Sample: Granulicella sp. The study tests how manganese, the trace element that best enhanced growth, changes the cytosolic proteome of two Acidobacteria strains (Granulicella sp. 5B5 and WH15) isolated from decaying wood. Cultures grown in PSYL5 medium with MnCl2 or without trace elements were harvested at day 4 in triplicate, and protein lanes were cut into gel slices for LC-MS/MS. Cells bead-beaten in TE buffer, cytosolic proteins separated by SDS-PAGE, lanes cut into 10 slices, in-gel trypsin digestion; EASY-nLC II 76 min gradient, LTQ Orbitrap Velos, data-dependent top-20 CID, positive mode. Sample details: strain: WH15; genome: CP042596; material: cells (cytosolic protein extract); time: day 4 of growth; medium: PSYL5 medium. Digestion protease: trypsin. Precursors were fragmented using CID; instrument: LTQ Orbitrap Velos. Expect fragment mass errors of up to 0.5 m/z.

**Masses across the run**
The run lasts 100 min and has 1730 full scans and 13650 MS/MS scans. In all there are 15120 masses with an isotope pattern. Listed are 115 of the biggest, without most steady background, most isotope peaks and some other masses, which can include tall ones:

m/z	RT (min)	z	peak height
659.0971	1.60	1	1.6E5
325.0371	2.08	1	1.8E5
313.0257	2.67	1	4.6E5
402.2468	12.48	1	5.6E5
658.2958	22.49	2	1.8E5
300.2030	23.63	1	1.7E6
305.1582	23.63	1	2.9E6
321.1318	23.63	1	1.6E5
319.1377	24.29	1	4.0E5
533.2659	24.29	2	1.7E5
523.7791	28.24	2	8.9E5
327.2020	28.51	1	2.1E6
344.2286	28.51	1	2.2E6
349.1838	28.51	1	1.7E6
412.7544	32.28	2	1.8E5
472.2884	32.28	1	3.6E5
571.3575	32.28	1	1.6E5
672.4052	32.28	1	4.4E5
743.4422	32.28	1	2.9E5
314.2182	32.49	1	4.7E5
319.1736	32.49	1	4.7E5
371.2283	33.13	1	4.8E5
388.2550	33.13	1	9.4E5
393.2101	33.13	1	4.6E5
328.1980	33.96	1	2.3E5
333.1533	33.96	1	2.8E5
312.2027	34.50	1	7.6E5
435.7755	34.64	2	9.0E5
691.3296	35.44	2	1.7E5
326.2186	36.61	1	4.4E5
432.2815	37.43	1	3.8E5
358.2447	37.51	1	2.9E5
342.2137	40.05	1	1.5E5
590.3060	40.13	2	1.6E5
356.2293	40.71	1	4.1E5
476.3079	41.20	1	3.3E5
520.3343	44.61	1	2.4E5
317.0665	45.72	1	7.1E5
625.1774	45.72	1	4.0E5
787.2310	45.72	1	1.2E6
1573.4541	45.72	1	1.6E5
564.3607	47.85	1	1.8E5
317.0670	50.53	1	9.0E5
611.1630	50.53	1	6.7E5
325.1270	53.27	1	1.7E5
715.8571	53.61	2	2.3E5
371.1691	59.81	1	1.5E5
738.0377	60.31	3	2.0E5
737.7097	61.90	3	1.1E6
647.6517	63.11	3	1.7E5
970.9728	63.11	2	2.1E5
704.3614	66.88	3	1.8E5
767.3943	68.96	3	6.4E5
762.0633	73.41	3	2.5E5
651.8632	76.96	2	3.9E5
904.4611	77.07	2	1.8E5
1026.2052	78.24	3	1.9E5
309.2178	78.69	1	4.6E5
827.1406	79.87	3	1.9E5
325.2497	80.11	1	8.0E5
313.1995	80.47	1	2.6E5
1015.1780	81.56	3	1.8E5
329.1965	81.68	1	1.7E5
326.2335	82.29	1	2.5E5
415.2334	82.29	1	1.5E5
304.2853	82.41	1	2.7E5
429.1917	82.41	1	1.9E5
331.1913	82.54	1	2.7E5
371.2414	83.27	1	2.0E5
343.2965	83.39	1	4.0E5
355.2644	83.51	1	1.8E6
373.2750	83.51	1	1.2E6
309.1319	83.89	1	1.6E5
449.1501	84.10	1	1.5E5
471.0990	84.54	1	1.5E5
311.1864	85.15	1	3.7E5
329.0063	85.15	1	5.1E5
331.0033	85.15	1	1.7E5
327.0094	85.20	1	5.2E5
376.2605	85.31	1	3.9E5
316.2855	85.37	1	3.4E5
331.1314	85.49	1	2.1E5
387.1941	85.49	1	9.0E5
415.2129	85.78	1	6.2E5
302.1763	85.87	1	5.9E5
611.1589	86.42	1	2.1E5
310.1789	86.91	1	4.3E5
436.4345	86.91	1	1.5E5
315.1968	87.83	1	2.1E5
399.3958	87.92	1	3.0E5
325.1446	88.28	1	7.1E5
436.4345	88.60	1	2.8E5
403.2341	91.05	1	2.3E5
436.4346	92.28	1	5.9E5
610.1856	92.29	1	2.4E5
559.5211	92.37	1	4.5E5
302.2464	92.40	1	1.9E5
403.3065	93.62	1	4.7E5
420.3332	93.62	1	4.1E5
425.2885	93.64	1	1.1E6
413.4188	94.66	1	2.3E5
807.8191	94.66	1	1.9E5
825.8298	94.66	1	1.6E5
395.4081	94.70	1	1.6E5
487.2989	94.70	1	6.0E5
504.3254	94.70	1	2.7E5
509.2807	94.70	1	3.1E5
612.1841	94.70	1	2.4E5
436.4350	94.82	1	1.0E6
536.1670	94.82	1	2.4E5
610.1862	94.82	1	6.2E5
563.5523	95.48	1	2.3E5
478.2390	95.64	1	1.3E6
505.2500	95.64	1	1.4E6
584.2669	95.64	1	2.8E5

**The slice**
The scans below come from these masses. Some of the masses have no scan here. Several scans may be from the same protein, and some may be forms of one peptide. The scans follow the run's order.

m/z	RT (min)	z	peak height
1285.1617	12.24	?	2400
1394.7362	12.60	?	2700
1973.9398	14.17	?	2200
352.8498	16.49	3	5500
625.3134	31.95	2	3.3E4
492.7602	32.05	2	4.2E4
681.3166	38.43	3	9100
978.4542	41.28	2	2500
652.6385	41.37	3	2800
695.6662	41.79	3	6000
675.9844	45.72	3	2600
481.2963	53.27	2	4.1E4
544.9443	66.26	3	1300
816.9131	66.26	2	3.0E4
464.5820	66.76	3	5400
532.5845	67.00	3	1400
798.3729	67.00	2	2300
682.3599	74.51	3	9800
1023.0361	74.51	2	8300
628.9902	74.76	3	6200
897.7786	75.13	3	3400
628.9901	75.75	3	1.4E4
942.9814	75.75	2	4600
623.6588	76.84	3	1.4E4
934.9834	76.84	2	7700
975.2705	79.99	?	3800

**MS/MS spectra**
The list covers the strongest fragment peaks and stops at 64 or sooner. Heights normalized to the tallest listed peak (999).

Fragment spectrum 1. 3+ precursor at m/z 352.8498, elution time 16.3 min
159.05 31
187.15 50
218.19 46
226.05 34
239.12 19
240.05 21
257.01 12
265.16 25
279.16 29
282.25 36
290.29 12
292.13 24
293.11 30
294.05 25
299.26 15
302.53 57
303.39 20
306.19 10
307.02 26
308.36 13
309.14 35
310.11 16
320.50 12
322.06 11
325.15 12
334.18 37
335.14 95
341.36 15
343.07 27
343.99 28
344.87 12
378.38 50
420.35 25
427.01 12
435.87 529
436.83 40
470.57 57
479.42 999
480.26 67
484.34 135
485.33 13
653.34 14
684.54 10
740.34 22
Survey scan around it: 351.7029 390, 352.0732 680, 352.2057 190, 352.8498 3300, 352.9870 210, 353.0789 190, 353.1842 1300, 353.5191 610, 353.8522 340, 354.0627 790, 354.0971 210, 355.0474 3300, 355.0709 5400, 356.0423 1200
Peak labels: 479.42 y9++ | 435.87 y8++ | 378.38 y7++ | 187.15 b2+ | 218.19 y2+ | 159.05 a2+ | 420.35 b8++
Suggested sequence: VSDASHIEAK (0.50); VSDASHLEAK (0.50)
I/L variants: identical fragment masses.
Protein: DNA-directed RNA polymerase subunit beta' (rpoC, A0A4Q0T5L3, Granulicella sibirica)

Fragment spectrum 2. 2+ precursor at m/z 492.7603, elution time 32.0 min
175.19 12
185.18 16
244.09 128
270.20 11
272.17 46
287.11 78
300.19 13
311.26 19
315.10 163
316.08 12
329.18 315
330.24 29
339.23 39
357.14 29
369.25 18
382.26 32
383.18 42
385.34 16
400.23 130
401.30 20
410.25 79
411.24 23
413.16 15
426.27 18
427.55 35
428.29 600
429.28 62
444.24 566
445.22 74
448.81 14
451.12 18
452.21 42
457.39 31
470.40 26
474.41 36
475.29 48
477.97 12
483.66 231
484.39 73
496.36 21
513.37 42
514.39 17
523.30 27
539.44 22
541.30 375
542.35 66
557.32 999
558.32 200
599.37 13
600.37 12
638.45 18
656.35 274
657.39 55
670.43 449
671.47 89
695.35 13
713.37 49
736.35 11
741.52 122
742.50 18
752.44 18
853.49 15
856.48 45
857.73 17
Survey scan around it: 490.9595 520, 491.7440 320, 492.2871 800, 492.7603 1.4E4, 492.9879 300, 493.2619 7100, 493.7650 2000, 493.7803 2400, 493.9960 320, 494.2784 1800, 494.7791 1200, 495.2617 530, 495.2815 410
Peak labels: 557.32 y5+ | 428.29 b5+ | 444.24 y4+ | 670.43 y6+ | 541.30 b6+ | 329.18 y3+ | 656.35 b7+ | 483.66 p-H2O++ | 558.32 y5+ M+1 | 315.10 b4+ | 400.23 a5+ | 244.09 b3+ | 741.52 y7+ | 671.47 y6+ M+1 | 410.25 b5-H2O+ | 287.11 a4+ | 445.22 y4+ M+1 | 542.35 b6+ M+1 | 429.28 b5+ M+1 | 657.39 b7+ M+1 | 713.37 b8+ | 272.17 y2+ | 856.48 y8+ | 513.37 a6+ | 457.39 y9++ | 523.30 b6-H2O+ | 411.24 b5-H2O+ M+1 | 742.50 y7+ M+1
Suggested sequence: AGDALIDGPR (0.99)
Protein: DNA-directed RNA polymerase subunit beta' (rpoC, A0A4Q0T5L3, Granulicella sibirica)

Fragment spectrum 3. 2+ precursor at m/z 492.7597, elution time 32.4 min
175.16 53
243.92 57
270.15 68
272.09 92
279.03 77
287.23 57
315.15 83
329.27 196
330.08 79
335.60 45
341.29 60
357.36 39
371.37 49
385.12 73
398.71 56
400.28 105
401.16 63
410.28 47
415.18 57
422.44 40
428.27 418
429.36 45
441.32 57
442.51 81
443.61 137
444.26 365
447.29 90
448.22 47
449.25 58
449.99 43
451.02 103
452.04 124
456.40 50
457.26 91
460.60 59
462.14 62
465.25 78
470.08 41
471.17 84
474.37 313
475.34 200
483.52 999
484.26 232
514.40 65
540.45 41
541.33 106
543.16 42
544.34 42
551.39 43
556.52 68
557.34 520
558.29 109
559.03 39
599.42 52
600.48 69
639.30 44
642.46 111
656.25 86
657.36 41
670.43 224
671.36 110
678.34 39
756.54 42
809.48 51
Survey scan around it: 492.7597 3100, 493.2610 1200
The same precursor as scan 2 and at about the same time. The peaks in common include that scan's b6+, b7+, y2+, y3+, y4+, y5+, y6+ and y9++.
Peak labels: 483.52 p-H2O++ | 557.34 y5+ | 428.27 b5+ | 444.26 y4+ | 670.43 y6+ | 329.27 y3+ | 671.36 y6+ M+1 | 558.29 y5+ M+1 | 541.33 b6+ | 400.28 a5+ | 272.09 y2+ | 457.26 y9++ | 656.25 b7+ | 315.15 b4+ | 287.23 a4+ | 175.16 y1+ | 410.28 b5-H2O+ | 429.36 b5+ M+1 | 657.36 b7+ M+1
Suggested sequence: AGDALIDGPR (0.99)
Protein: DNA-directed RNA polymerase subunit beta' (rpoC, A0A4Q0T5L3, Granulicella sibirica)

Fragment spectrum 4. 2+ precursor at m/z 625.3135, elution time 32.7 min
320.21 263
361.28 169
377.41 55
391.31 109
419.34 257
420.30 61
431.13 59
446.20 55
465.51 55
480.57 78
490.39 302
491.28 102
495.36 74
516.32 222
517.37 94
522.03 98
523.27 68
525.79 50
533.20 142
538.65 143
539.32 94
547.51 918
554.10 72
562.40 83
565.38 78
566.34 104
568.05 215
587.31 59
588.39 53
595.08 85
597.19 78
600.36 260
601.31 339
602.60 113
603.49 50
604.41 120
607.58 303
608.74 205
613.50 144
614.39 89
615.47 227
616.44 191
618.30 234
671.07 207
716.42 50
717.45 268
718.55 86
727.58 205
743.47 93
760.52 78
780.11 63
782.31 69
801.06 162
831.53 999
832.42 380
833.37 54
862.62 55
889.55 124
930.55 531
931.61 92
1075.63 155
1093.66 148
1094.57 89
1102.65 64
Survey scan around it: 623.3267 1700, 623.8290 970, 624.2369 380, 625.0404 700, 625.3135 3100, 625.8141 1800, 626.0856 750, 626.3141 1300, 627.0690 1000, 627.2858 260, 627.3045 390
Peak labels: 831.53 y7+ | 547.51 y9++ | 930.55 y8+ | 832.42 y7+ M+1 | 601.31 y5-NH3+ | 490.39 y4+ | 717.45 y6+ | 320.21 b3+ | 600.36 y5-H2O+ | 419.34 b4+ | 618.30 y5+ | 615.47 b6-NH3+ | 516.32 b5-NH3+ | 361.28 y3+ | 1075.63 b10+ | 1093.66 y9+ | 889.55 b8+ | 604.41 a6+ | 391.31 a4+ | 491.28 y4+ M+1 | 517.37 b5-NH3+ M+1 | 743.47 b7-NH3+ | 931.61 y8+ M+1 | 1094.57 y9+ M+1 | 718.55 y6+ M+1 | 760.52 b7+ | 420.30 b4+ M+1
Suggested sequence: GVYVNVQEGER (0.99)
Protein: DNA-directed RNA polymerase subunit beta' (rpoC, A0A4Q0T5L3, Granulicella sibirica)

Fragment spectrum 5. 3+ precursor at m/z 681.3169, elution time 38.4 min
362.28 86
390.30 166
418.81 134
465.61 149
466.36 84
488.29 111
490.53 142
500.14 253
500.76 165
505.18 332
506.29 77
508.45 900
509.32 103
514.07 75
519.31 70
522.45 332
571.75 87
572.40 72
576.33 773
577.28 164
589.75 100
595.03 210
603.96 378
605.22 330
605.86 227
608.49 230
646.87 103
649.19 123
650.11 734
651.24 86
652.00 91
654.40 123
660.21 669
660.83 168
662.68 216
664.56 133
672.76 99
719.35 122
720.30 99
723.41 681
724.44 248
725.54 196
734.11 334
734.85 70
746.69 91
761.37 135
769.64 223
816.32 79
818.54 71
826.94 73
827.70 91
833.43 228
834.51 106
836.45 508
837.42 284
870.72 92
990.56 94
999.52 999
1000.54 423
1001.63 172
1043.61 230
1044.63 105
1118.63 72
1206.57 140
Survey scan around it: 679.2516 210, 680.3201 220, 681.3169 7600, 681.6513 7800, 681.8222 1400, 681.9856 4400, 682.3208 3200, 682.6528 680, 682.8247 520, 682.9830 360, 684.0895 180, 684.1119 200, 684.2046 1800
Peak labels: 999.52 y9+ | 576.33 y6+ | 723.41 y7+ | 660.21 b12++ | 836.45 y8+ | 1000.54 y9+ M+1 | 603.96 b11++ | 734.11 b13++ | 505.18 y5+ | 522.45 b10++ | 605.22 y11++ | 837.42 y8+ M+1 | 500.14 y9++ | 724.44 y7+ M+1 | 1043.61 b10+ | 833.43 b8+ | 769.64 b14++ | 662.68 y12++ | 595.03 b11-H2O++ | 390.30 y4+ | 577.28 y6+ M+1 | 465.61 b9++ | 1206.57 b11+ | 418.81 y8++ | 719.35 b7+ | 488.29 y5-NH3+ | 834.51 b8+ M+1 | 1044.63 b10+ M+1 | 870.72 b16++ | 362.28 y7++ | 816.32 b8-NH3+ | 506.29 y5+ M+1 | 826.94 b15++ | 572.40 b6+
Suggested sequence: ADKEGAM[Oxidation]NPIYIM[Oxidation]ADSGAR (0.99)
Protein: DNA-directed RNA polymerase subunit beta' (rpoC, A0A4Q0T5L3, Granulicella sibirica)

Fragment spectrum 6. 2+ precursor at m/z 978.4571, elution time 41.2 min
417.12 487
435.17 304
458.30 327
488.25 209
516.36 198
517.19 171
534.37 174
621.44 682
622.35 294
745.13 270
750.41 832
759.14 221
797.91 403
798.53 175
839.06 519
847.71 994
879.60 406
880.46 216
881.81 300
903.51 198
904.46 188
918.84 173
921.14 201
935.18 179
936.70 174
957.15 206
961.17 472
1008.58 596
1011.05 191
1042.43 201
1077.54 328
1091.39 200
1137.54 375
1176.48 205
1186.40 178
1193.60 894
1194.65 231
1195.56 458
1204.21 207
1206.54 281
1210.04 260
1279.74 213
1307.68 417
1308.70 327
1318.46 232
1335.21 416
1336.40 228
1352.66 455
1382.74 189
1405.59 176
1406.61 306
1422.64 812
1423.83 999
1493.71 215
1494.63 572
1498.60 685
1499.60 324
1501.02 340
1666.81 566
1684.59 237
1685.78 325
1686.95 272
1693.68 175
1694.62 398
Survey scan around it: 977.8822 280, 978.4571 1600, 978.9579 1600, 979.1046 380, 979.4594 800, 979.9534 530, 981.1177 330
Peak labels: 847.71 y15++ | 1193.60 y10+ | 750.41 y6+ | 1422.64 y12+ | 1498.60 b13+ | 621.44 y5+ | 1008.58 y8+ | 1666.81 b15-H2O+ | 1307.68 y11+ | 879.60 y7+ | 797.91 y14++ | 1077.54 b10+ | 458.30 y4+ | 1308.70 y11+ M+1 | 1499.60 b13+ M+1 | 622.35 y5+ M+1 | 1206.54 b11+ | 1194.65 y10+ M+1 | 880.46 y7+ M+1 | 1493.71 y13+ | 1176.48 y10-NH3+ | 516.36 b5-H2O+ | 1405.59 y12-NH3+ | 1693.68 y15+ | 534.37 b5+
Suggested sequence: VYVTADNGQEEEYSVPR (0.99)
Protein: DNA-directed RNA polymerase subunit beta' (rpoC, A0A4Q0T5L3, Granulicella sibirica)

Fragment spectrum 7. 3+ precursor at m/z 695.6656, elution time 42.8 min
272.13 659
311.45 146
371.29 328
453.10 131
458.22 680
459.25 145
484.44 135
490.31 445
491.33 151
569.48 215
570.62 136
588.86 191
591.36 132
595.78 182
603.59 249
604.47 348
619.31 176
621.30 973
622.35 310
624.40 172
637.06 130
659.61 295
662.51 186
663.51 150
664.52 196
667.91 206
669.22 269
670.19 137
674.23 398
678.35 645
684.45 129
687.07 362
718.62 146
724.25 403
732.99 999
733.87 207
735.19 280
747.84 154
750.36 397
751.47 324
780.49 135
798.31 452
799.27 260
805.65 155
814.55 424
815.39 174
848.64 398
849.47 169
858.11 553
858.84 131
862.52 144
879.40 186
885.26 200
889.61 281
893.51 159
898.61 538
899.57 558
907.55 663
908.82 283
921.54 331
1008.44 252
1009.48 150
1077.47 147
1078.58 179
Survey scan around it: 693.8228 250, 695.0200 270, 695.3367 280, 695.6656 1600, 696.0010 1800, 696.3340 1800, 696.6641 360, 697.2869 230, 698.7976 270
Against scan 6, this peptide measures about 129.08 Da heavier. Recurring here: scan 6's y4+, y5+, y6+, y7+, y8+ and y14++.
Peak labels: 732.99 b13++ | 621.30 y5+ | 458.22 y4+ | 907.55 b16++ | 272.13 y2+ | 858.11 b15++ | 798.31 y14++ | 490.31 b4+ | 814.55 b14++ | 750.36 y6+ | 371.29 y3+ | 622.35 y5+ M+1 | 1008.44 y8+ | 662.51 b6+ | 879.40 y7+ | 747.84 y13++ | 491.33 b4+ M+1 | 1009.48 y8+ M+1 | 1077.47 b10+ | 459.25 y4+ M+1 | 591.36 b5+
Suggested sequence: KVYVTADN[Deamidated]GQEEEYSVPR (0.90); KVYVTADNGQ[Deamidated]EEEYSVPR (0.10)
Positional isomers that this scan does not fully resolve.
Protein: DNA-directed RNA polymerase subunit beta' (rpoC, A0A4Q0T5L3, Granulicella sibirica)

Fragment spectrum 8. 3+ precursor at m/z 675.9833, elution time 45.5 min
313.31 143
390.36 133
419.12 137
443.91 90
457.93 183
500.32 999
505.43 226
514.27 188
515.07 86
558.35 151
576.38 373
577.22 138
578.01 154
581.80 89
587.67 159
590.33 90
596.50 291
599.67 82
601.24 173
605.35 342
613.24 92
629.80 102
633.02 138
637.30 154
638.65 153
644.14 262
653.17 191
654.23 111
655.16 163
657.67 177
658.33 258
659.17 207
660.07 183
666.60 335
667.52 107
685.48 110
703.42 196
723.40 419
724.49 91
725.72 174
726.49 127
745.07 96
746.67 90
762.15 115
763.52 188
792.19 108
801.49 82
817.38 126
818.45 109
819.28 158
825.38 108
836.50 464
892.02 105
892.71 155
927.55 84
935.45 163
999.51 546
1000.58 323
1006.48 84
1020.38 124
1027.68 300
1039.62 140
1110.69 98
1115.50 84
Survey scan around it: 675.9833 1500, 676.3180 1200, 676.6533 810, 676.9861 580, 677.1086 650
Compared with scan 5, this peptide measures about 16.00 Da lighter. Shared peaks include that scan's y4+, y5+, y6+, y7+, y8+, y9+, y9++ and y11++. Shifted by that mass, divided by the ion's charge: scan 5's b7+ to 703.42, b8+ to 817.38, b9++ to 457.93, b10+ to 1027.68, b10++ to 514.27.
Peak labels: 500.32 y9++ | 999.51 y9+ | 836.50 y8+ | 723.40 y7+ | 576.38 y6+ | 605.35 y11++ | 1000.58 y9+ M+1 | 1027.68 b10+ | 505.43 y5+ | 703.42 b7+ | 514.27 b10++ | 763.52 y14++ | 457.93 b9++ | 558.35 y6-H2O+ | 577.22 y6+ M+1 | 390.36 y4+ | 817.38 b8+ | 792.19 y15++ | 724.49 y7+ M+1
Suggested sequence: ADKEGAMNPIYIM[Oxidation]ADSGAR (0.99)
Protein: DNA-directed RNA polymerase subunit beta' (rpoC, A0A4Q0T5L3, Granulicella sibirica)

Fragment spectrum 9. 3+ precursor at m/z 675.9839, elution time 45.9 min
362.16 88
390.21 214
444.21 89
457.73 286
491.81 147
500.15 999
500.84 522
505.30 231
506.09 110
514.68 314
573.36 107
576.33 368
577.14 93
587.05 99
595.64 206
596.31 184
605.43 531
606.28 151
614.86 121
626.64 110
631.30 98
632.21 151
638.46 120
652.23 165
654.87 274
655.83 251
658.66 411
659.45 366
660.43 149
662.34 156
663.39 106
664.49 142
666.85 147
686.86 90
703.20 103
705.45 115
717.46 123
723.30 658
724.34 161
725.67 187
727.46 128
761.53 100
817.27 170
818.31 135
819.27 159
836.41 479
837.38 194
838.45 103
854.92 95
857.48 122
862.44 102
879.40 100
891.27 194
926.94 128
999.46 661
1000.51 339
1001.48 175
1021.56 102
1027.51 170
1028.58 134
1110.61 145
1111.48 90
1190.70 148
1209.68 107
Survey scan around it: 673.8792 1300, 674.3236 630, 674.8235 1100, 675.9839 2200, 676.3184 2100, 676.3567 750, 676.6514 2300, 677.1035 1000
Same precursor as scan 8 and at about the same time. Shared peaks include scan 8's y4+, y5+, y6+, y7+, y8+, y9+, y9++ and y11++.
Peak labels: 500.15 y9++ | 999.46 y9+ | 723.30 y7+ | 605.43 y11++ | 836.41 y8+ | 576.33 y6+ | 1000.51 y9+ M+1 | 514.68 b10++ | 457.73 b9++ | 505.30 y5+ | 390.21 y4+ | 837.38 y8+ M+1 | 1027.51 b10+ | 817.27 b8+ | 724.34 y7+ M+1 | 662.34 y12++ | 1028.58 b10+ M+1 | 1209.68 y11+ | 862.44 b16++ | 761.53 b14++ | 577.14 y6+ M+1 | 444.21 b4+ | 362.16 y7++
Suggested sequence: ADKEGAMNPIYIM[Oxidation]ADSGAR (0.99)
Protein: DNA-directed RNA polymerase subunit beta' (rpoC, A0A4Q0T5L3, Granulicella sibirica)

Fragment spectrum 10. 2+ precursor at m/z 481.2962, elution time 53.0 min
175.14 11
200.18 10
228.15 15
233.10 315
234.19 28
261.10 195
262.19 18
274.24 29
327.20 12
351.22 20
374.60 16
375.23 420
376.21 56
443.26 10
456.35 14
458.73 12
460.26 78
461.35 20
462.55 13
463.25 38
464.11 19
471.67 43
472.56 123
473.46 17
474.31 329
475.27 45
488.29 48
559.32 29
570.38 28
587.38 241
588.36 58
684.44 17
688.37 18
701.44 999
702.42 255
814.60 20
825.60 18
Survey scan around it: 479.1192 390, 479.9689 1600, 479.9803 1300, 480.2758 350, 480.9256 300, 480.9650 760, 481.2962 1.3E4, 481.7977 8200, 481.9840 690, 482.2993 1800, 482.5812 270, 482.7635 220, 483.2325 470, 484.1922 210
Peak labels: 701.44 y6+ | 375.23 y3+ or b3+ | 474.31 y4+ | 233.10 a2+ | 702.42 y6+ M+1 | 587.38 y5+ or b5+ | 261.10 b2+ | 472.56 p-H2O++ | 460.26 a4+ | 488.29 b4+ | 475.27 y4+ M+1 | 559.32 a5+ | 274.24 y2+ | 351.22 y6++ | 688.37 b6+ | 175.14 y1+
Suggested sequence: FINLVTVR (0.99)
Protein: DNA-directed RNA polymerase subunit beta' (rpoC, A0A4Q0T5L3, Granulicella sibirica)

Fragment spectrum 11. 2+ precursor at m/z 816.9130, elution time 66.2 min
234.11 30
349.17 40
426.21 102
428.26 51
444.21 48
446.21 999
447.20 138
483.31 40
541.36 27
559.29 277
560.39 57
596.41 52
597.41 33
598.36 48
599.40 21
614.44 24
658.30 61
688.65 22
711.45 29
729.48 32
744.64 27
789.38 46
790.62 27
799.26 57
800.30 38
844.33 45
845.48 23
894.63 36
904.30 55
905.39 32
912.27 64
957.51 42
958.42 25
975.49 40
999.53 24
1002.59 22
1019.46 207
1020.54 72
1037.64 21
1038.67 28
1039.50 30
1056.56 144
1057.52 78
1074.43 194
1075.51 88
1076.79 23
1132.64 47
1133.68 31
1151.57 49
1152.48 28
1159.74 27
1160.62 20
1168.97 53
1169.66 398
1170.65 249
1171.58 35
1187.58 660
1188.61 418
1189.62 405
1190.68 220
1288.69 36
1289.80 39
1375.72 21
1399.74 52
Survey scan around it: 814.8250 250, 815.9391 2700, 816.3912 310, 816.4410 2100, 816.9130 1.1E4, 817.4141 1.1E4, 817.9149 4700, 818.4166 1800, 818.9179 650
Peak labels: 446.21 y4+ | 1187.58 b12+ | 1188.61 b12+ M+1 | 1169.66 b12-H2O+ | 559.29 y5+ | 1170.65 b12-H2O+ M+1 | 1019.46 y9+ | 1074.43 b11+ | 1056.56 b11-H2O+ | 447.20 y4+ M+1 | 426.21 b5-H2O+ | 1075.51 b11+ M+1 | 1057.52 b11-H2O+ M+1 | 1020.54 y9+ M+1 | 658.30 y6+ | 560.39 y5+ M+1 | 904.30 y8+ | 1399.74 b14+ | 596.41 b7-H2O+ | 428.26 y4-H2O+ | 444.21 b5+ | 1132.64 y10+ | 789.38 y7+ | 844.33 b9+ | 957.51 b10-H2O+ | 349.17 y3+ | 483.31 b6-H2O+ | 975.49 b10+ | 1288.69 y12+ | 905.39 y8+ M+1 | 729.48 b8+ | 1133.68 y10+ M+1 | 234.11 y2+ | 711.45 b8-H2O+ | 541.36 y5-H2O+ | 958.42 b10-H2O+ M+1 | 614.44 b7+ | 845.48 b9+ M+1 | 1375.72 y13+
Suggested sequence: SGLSVGLDDMVIPDSK (0.99)
Protein: DNA-directed RNA polymerase subunit beta' (rpoC, A0A4Q0T5L3, Granulicella sibirica)

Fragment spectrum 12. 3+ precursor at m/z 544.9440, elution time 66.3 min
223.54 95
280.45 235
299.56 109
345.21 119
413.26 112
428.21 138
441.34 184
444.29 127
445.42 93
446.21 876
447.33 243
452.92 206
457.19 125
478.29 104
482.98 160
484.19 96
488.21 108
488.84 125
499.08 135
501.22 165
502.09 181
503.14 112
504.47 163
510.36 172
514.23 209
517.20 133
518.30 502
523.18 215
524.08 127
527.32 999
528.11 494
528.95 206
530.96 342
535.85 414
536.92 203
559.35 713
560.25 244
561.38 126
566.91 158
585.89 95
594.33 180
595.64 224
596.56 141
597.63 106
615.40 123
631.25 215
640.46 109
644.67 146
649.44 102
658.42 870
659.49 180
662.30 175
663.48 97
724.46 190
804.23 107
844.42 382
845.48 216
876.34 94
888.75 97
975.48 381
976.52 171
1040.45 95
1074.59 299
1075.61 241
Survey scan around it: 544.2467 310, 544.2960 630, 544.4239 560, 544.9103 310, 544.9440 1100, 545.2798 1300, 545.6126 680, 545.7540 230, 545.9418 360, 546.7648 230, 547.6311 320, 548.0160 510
Same neutral mass as scan 11, in a different charge state and at about the same time. Shared peaks include that scan's b5+, b9+, b10+, b11+, y4+, y5+ and y6+.
Peak labels: 446.21 y4+ | 658.42 y6+ | 559.35 y5+ | 844.42 b9+ | 975.48 b10+ | 1074.59 b11+ | 560.25 y5+ M+1 | 447.33 y4+ M+1 | 1075.61 b11+ M+1 | 595.64 y11++ | 845.48 b9+ M+1 | 452.92 y8++ | 594.33 b12++ | 659.49 y6+ M+1 | 510.36 y9++ | 976.52 b10+ M+1 | 501.22 b6+ or y9-H2O++ | 566.91 y10++ | 428.21 y4-H2O+ | 444.29 b5+ | 345.21 b4+ | 488.21 b10++
Suggested sequence: SGLSVGLDDMVIPDSK (0.99)
Protein: DNA-directed RNA polymerase subunit beta' (rpoC, A0A4Q0T5L3, Granulicella sibirica)

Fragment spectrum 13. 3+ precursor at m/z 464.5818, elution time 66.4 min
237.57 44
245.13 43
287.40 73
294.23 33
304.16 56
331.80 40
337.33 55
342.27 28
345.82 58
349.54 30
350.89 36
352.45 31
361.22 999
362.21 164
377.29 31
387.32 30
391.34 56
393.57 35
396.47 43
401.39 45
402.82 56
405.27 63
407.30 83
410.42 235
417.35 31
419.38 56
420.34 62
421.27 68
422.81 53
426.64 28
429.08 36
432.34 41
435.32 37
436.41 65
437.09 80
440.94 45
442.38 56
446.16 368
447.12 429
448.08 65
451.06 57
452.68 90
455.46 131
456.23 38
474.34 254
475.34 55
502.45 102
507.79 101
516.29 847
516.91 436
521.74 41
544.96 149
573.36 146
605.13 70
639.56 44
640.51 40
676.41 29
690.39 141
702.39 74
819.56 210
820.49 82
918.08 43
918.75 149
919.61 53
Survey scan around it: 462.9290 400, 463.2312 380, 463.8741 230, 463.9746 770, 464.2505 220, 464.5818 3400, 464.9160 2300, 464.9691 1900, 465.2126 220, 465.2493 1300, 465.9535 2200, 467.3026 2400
Peak labels: no ion series assigned
Suggested sequence: no peptide assigned

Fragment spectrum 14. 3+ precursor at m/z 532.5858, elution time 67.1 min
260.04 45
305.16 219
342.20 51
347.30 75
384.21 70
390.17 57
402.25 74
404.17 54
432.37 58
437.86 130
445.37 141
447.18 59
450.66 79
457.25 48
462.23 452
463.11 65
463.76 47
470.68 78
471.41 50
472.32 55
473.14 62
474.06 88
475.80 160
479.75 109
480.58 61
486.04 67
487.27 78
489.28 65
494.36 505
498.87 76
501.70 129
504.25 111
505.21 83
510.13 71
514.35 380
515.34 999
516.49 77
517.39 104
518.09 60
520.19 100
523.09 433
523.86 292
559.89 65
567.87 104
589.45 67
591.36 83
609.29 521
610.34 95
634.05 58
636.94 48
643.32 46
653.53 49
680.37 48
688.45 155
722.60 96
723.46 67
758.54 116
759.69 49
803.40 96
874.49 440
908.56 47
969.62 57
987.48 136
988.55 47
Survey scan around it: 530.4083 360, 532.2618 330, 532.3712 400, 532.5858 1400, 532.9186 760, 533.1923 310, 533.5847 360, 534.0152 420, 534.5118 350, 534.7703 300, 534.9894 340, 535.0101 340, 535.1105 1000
Peak labels: 609.29 y5+ | 494.36 b9++ | 462.23 y4+ | 874.49 b8+ | 305.16 y5++ | 688.45 b6+ | 987.48 b9+ | 437.86 b8++ | 504.25 y9++ | 567.87 b10++ | 803.40 b7+ | 610.34 y5+ M+1 | 591.36 y5-H2O+ | 347.30 y3+ | 402.25 b7++ | 463.11 y4+ M+1 | 908.56 y8+ | 988.55 b9+ M+1
Suggested sequence: M[Oxidation]LQEAVDALFDN[Deamidated]GR (0.95)
Protein: DNA-directed RNA polymerase subunit beta' (rpoC, A0A4Q0T5L3, Granulicella sibirica)

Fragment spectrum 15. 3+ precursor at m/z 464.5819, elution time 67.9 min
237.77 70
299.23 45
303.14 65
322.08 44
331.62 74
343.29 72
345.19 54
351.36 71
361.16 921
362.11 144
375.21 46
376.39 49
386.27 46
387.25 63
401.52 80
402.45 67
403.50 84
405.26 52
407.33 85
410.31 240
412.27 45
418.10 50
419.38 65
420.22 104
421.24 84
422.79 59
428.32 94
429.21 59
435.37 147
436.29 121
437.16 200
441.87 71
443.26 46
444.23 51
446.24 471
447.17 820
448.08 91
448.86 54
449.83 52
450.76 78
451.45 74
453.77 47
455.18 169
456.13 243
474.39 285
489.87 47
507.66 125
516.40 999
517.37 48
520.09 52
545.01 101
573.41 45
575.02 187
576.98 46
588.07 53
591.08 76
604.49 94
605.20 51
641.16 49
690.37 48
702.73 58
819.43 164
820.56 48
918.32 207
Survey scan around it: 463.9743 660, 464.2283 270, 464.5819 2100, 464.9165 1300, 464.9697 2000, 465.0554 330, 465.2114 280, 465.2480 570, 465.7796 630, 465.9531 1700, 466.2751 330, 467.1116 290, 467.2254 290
Peak labels: no ion series assigned
Suggested sequence: no reliable match

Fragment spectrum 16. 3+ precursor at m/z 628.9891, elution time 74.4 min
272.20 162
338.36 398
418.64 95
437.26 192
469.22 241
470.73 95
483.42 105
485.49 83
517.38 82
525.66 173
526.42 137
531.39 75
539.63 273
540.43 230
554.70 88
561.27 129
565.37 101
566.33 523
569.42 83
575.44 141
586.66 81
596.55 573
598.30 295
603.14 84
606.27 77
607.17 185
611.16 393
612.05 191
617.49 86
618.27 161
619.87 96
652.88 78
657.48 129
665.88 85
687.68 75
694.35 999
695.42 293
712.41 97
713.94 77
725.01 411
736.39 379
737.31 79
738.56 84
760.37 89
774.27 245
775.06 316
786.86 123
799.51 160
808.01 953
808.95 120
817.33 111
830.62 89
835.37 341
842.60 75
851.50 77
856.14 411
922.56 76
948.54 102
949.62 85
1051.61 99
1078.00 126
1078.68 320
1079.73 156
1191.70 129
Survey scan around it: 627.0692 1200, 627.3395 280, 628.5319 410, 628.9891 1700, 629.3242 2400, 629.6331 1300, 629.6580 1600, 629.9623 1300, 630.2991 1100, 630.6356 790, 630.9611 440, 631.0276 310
Peak labels: 694.35 y5+ | 596.55 b10++ | 566.33 y4+ | 725.01 b12++ | 856.14 b14++ | 338.36 y2+ | 736.39 b6+ | 835.37 b7+ | 1078.68 b9+ | 695.42 y5+ M+1 | 469.22 y7++ | 437.26 y3+ | 525.66 y8++ | 1079.73 b9+ M+1 | 575.44 y9++ | 1191.70 b10+ | 786.86 y12++ | 737.31 b6+ M+1 | 606.27 b5-NH3+
Suggested sequence: ALQM[Oxidation]YLVNEIQEVYR (0.99)
Protein: DNA-directed RNA polymerase subunit beta' (rpoC, A0A4Q0T5L3, Granulicella sibirica)

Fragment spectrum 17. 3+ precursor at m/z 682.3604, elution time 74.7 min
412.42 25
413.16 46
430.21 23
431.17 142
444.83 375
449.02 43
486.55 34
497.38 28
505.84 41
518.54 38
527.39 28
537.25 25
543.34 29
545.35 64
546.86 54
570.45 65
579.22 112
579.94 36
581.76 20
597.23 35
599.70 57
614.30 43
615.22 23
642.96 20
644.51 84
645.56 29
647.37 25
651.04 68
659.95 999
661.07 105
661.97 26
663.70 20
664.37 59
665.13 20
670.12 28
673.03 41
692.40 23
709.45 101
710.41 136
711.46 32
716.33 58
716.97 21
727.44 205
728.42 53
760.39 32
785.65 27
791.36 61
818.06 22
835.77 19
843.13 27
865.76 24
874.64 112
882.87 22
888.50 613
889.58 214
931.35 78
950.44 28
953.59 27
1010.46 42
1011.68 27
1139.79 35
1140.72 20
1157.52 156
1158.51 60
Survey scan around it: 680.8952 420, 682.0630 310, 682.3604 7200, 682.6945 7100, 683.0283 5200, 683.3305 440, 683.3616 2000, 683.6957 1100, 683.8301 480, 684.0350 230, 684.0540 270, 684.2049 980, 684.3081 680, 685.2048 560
Peak labels: 659.95 y12++ | 727.44 b7+ | 710.41 b7-NH3+ | 874.64 y16++ | 709.45 b7-H2O+ | 644.51 y6+ | 545.35 y5+ | 546.86 y10++ | 728.42 b7+ M+1 | 614.30 b6+ | 1010.46 b10+ | 518.54 y9++ | 711.46 b7-NH3+ M+1 | 645.56 y6+ M+1 | 953.59 b9+ | 615.22 b6+ M+1 | 430.21 y4+
Suggested sequence: AILNDSLPEGMPYVN[Deamidated]GLLK (0.90)
Protein: DNA-directed RNA polymerase subunit beta' (rpoC, A0A4Q0T5L3, Granulicella sibirica)

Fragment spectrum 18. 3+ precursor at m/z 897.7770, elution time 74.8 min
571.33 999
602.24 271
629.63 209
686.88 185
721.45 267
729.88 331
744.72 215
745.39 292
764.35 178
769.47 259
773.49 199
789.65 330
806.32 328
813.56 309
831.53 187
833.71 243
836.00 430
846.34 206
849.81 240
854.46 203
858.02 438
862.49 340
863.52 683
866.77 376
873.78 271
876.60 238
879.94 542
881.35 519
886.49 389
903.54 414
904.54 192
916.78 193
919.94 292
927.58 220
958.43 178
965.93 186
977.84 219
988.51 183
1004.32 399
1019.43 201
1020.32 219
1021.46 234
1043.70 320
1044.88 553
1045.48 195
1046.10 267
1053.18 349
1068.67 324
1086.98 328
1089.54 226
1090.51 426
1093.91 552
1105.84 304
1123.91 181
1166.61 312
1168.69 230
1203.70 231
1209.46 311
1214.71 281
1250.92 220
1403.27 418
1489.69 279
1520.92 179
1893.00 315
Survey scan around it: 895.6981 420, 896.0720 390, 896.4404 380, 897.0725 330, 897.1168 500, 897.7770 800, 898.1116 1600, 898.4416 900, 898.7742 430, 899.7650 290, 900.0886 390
Peak labels: 863.52 b8+ | 903.54 y8+ | 886.49 y17++ | 1086.98 b22++ | 806.32 y7+ | 1166.61 y23++ | 1489.69 b15+ | 602.24 y11++ or b12++ | 1203.70 b12+ | 1089.54 y10+ | 1019.43 b10+ | 904.54 y8+ M+1 | 764.35 b7+
Suggested sequence: MVEM[Oxidation]GEAVGVIAAQSIGEPGTQLTMR (0.65); M[Oxidation]VEMGEAVGVIAAQSIGEPGTQLTMR (0.20)
Positional isomers that this scan does not fully resolve.
Protein: DNA-directed RNA polymerase subunit beta' (rpoC, A0A4Q0T5L3, Granulicella sibirica)

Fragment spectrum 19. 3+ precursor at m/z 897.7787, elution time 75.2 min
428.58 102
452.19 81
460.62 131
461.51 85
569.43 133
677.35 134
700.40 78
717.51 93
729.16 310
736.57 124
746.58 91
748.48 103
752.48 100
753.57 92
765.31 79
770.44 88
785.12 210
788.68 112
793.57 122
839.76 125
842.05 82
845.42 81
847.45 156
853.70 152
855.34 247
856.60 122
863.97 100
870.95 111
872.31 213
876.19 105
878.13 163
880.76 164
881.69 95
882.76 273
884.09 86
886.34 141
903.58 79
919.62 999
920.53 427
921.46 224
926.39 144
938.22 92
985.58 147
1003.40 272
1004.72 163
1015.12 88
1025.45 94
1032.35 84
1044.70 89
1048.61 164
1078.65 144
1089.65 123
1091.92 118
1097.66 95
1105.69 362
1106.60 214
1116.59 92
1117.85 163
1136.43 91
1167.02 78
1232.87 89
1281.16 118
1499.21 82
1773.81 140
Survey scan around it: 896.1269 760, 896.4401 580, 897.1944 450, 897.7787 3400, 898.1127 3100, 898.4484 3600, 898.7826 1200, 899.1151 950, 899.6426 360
Peak labels: 919.62 y8+ | 920.53 y8+ M+1 | 1105.69 y10+ | 1003.40 b10+ | 1106.60 y10+ M+1 | 785.12 b16-H2O++ | 1048.61 y9+ | 878.13 b18-H2O++ | 847.45 b8+ | 985.58 b10-H2O+ | 1078.65 b22++ | 677.35 b6+ | 460.62 y8++ | 788.68 y15++ | 748.48 b7+ or y6-NH3+ | 717.51 y13++ | 1116.59 b11+ | 845.42 y16++ | 765.31 y6+ | 1167.02 y23++
Suggested sequence: MVEMGEAVGVIAAQSIGEPGTQLTM[Oxidation]R (0.90)
Protein: DNA-directed RNA polymerase subunit beta' (rpoC, A0A4Q0T5L3, Granulicella sibirica)

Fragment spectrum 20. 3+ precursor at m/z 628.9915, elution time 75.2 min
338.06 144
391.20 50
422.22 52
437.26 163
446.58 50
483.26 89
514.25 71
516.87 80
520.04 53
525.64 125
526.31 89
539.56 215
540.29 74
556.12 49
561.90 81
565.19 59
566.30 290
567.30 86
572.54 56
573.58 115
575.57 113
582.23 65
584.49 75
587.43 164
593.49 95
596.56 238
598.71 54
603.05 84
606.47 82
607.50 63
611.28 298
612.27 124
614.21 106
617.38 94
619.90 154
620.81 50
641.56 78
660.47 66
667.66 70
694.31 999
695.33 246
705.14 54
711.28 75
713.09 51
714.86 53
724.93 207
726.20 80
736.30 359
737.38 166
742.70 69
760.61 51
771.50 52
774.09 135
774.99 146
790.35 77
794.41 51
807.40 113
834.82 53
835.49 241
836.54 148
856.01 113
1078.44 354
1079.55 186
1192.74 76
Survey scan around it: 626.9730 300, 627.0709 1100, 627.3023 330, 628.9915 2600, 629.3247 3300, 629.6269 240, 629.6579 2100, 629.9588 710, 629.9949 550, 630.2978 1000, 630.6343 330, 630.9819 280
Same precursor as scan 16. The peaks in common include scan 16's b12++, b14++, y2+, y3+, y4+, y5+, y8++ and y9++.
Peak labels: 694.31 y5+ | 736.30 b6+ | 1078.44 b9+ | 566.30 y4+ | 695.33 y5+ M+1 | 835.49 b7+ | 596.56 b10++ | 724.93 b12++ | 1079.55 b9+ M+1 | 737.38 b6+ M+1 | 587.43 b10-H2O++ | 437.26 y3+ | 836.54 b7+ M+1 | 338.06 y2+ | 525.64 y8++ | 807.40 y6+ | 856.01 b14++ | 575.57 y9++ | 567.30 y4+ M+1 | 790.35 y6-NH3+ | 660.47 b11++
Suggested sequence: ALQM[Oxidation]YLVNEIQEVYR (0.99)
Protein: DNA-directed RNA polymerase subunit beta' (rpoC, A0A4Q0T5L3, Granulicella sibirica)

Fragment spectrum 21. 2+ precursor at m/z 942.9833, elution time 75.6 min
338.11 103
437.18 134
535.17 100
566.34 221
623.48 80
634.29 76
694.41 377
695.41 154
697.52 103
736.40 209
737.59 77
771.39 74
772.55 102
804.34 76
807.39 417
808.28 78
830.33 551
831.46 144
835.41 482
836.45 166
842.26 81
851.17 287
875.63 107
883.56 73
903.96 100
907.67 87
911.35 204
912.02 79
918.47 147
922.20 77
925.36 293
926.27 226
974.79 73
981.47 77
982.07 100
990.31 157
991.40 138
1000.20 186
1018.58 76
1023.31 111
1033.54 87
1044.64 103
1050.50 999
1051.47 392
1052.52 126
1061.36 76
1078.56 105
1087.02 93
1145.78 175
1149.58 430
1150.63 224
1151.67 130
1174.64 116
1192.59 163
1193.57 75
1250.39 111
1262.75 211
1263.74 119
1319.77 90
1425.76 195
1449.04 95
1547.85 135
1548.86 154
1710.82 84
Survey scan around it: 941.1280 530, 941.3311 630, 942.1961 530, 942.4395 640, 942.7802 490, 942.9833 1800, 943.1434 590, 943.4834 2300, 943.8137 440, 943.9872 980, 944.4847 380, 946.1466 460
Same neutral mass as scan 20, at another charge and at about the same time. The peaks in common include that scan's b6+, b7+, b9+, y2+, y3+, y4+, y5+ and y6+.
Peak labels: 1050.50 y8+ | 835.41 b7+ | 1149.58 y9+ | 807.39 y6+ | 1051.47 y8+ M+1 | 694.41 y5+ | 851.17 y13++ | 1150.63 y9+ M+1 | 566.34 y4+ | 1262.75 y10+ | 736.40 b6+ | 1425.76 y11+ | 836.45 b7+ M+1 | 1548.86 b13+ M+1 | 695.41 y5+ M+1 | 918.47 y7-H2O+ | 1547.85 b13+ | 437.18 y3+ | 1263.74 y10+ M+1 | 1174.64 b10-NH3+ | 1078.56 b9+ | 338.11 y2+ | 1319.77 b11+ | 907.67 y14++ | 1033.54 y8-NH3+ | 1710.82 b14+ | 808.28 y6+ M+1 | 737.59 b6+ M+1
Suggested sequence: ALQM[Oxidation]YLVNEIQEVYR (0.99)
Protein: DNA-directed RNA polymerase subunit beta' (rpoC, A0A4Q0T5L3, Granulicella sibirica)

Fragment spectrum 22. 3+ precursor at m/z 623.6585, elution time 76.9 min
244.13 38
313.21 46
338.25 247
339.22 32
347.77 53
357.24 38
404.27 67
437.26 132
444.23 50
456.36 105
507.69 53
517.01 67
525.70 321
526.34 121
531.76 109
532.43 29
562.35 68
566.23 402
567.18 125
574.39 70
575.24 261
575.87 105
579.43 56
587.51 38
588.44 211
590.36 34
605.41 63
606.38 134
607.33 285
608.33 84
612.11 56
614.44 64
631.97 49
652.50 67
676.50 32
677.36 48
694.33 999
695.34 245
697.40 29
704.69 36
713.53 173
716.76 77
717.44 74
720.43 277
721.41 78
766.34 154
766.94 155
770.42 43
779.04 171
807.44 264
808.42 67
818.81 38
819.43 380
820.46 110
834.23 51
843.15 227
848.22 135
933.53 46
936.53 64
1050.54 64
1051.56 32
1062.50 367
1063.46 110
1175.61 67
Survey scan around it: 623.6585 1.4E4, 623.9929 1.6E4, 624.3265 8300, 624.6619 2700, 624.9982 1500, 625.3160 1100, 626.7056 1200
Compared with scan 16, the neutral mass is about 15.99 Da lighter. Recurring here: scan 16's y2+, y3+, y4+, y5+, y8++ and y9++. Shifted by that mass, divided by the ion's charge: scan 16's b6+ to 720.43, b7+ to 819.43, b9+ to 1062.50, b10+ to 1175.61, b10++ to 588.44.
Peak labels: 694.33 y5+ | 566.23 y4+ | 819.43 b7+ | 1062.50 b9+ | 525.70 y8++ | 607.33 b5+ | 720.43 b6+ | 807.44 y6+ | 575.24 y9++ | 338.25 y2+ | 695.34 y5+ M+1 | 843.15 y13++ | 588.44 b10++ | 713.53 y11++ | 779.04 y12++ | 766.34 b13++ | 848.22 b14++ | 437.26 y3+ | 567.18 y4+ M+1 | 1063.46 b9+ M+1 | 820.46 b7+ M+1 | 531.76 b9++ | 608.33 b5+ M+1 | 721.41 b6+ M+1 | 404.27 y6++ | 808.42 y6+ M+1 | 652.50 b11++ | 1175.61 b10+ | 1050.54 y8+ | 936.53 y7+ | 347.77 y5++ | 444.23 b4+ | 631.97 y10++ | 677.36 y5-NH3+ | 313.21 b3+ | 933.53 b8+ | 590.36 b5-NH3+ | 1051.56 y8+ M+1
Suggested sequence: ALQMYLVNEIQEVYR (0.99)
Protein: DNA-directed RNA polymerase subunit beta' (rpoC, A0A4Q0T5L3, Granulicella sibirica)

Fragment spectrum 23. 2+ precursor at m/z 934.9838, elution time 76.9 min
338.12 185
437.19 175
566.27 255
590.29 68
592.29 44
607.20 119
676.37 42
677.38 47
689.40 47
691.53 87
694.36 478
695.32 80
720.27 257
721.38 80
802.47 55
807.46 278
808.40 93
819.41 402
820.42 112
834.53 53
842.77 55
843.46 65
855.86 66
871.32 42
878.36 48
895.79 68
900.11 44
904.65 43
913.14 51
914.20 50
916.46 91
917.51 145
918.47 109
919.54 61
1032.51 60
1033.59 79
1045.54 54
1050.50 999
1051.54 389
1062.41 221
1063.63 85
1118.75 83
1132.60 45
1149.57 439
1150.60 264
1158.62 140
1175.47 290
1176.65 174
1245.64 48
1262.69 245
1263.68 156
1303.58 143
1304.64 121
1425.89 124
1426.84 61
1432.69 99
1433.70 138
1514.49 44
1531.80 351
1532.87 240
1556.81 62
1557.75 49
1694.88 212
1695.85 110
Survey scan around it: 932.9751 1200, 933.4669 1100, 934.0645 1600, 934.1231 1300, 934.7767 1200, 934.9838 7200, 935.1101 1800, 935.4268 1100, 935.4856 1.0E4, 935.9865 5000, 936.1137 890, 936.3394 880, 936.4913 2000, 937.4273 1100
The same neutral mass as scan 22, at another charge and at about the same time. Recurring here: that scan's b9+, b10+, y2+, y3+, y4+, y5+, y6+ and y8+.
Peak labels: 1050.50 y8+ | 694.36 y5+ | 1149.57 y9+ | 819.41 b7+ | 1051.54 y8+ M+1 | 1531.80 b13+ | 1175.47 b10+ | 807.46 y6+ | 1150.60 y9+ M+1 | 720.27 b6+ | 566.27 y4+ | 1262.69 y10+ | 1532.87 b13+ M+1 | 1062.41 b9+ | 1694.88 b14+ | 338.12 y2+ | 437.19 y3+ | 1176.65 b10+ M+1 | 1263.68 y10+ M+1 | 1303.58 b11+ | 1158.62 b10-NH3+ | 1425.89 y11+ | 1304.64 b11+ M+1 | 607.20 b5+ | 820.42 b7+ M+1 | 1695.85 b14+ M+1 | 1432.69 b12+ | 808.40 y6+ M+1 | 916.46 b8-NH3+ | 721.38 b6+ M+1 | 695.32 y5+ M+1 | 1033.59 y8-NH3+ | 590.29 b5-NH3+ | 1556.81 y12+ | 1426.84 y11+ M+1 | 1032.51 y8-H2O+ | 802.47 b7-NH3+ | 1045.54 b9-NH3+ | 1557.75 y12+ M+1 | 1245.64 y10-NH3+ | 677.38 y5-NH3+ | 1132.60 y9-NH3+ | 676.37 y5-H2O+
Suggested sequence: ALQMYLVNEIQEVYR (0.99)
Protein: DNA-directed RNA polymerase subunit beta' (rpoC, A0A4Q0T5L3, Granulicella sibirica)

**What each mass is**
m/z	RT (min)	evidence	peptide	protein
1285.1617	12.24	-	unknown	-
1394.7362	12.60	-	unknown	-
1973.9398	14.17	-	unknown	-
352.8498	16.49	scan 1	VSDASHIEAK (I or L uncertain)	rpoC
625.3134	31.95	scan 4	GVYVNVQEGER	rpoC
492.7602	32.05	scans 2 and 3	AGDALIDGPR	rpoC
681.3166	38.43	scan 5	ADKEGAM[Oxidation]NPIYIM[Oxidation]ADSGAR	rpoC
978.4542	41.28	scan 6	VYVTADNGQEEEYSVPR	rpoC
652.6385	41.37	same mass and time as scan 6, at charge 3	VYVTADNGQEEEYSVPR	rpoC
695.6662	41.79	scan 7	KVYVTADN[Deamidated]GQEEEYSVPR (site uncertain)	rpoC
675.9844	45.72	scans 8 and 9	ADKEGAMNPIYIM[Oxidation]ADSGAR	rpoC
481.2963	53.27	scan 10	FINLVTVR	rpoC
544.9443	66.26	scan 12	SGLSVGLDDMVIPDSK	rpoC
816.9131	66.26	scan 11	SGLSVGLDDMVIPDSK	rpoC
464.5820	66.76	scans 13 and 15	unknown	-
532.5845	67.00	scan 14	M[Oxidation]LQEAVDALFDN[Deamidated]GR	rpoC
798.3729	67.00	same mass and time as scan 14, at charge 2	M[Oxidation]LQEAVDALFDN[Deamidated]GR	rpoC
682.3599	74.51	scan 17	AILNDSLPEGMPYVN[Deamidated]GLLK	rpoC
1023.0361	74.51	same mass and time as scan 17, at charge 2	AILNDSLPEGMPYVN[Deamidated]GLLK	rpoC
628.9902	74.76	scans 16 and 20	ALQM[Oxidation]YLVNEIQEVYR	rpoC
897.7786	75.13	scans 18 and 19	MVEMGEAVGVIAAQSIGEPGTQLTM[Oxidation]R	rpoC
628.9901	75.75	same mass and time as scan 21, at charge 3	ALQM[Oxidation]YLVNEIQEVYR	rpoC
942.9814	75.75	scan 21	ALQM[Oxidation]YLVNEIQEVYR	rpoC
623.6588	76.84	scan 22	ALQMYLVNEIQEVYR	rpoC
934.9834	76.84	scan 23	ALQMYLVNEIQEVYR	rpoC
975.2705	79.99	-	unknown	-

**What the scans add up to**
- Scans 1, 2, 3, 4, 5, 6, 7, 8, 9, 10, 11, 12, 14, 16, 17, 18, 19, 20, 21, 22 and 23: 12 peptides of DNA-directed RNA polymerase subunit beta' (rpoC, A0A4Q0T5L3, Granulicella sibirica). These scans cover residues 299-312, 589-607, 645-660, 714-732, 908-933, 944-953, 960-967, 1159-1187, 1190-1199 and 1212-1226 of its 1396 residues.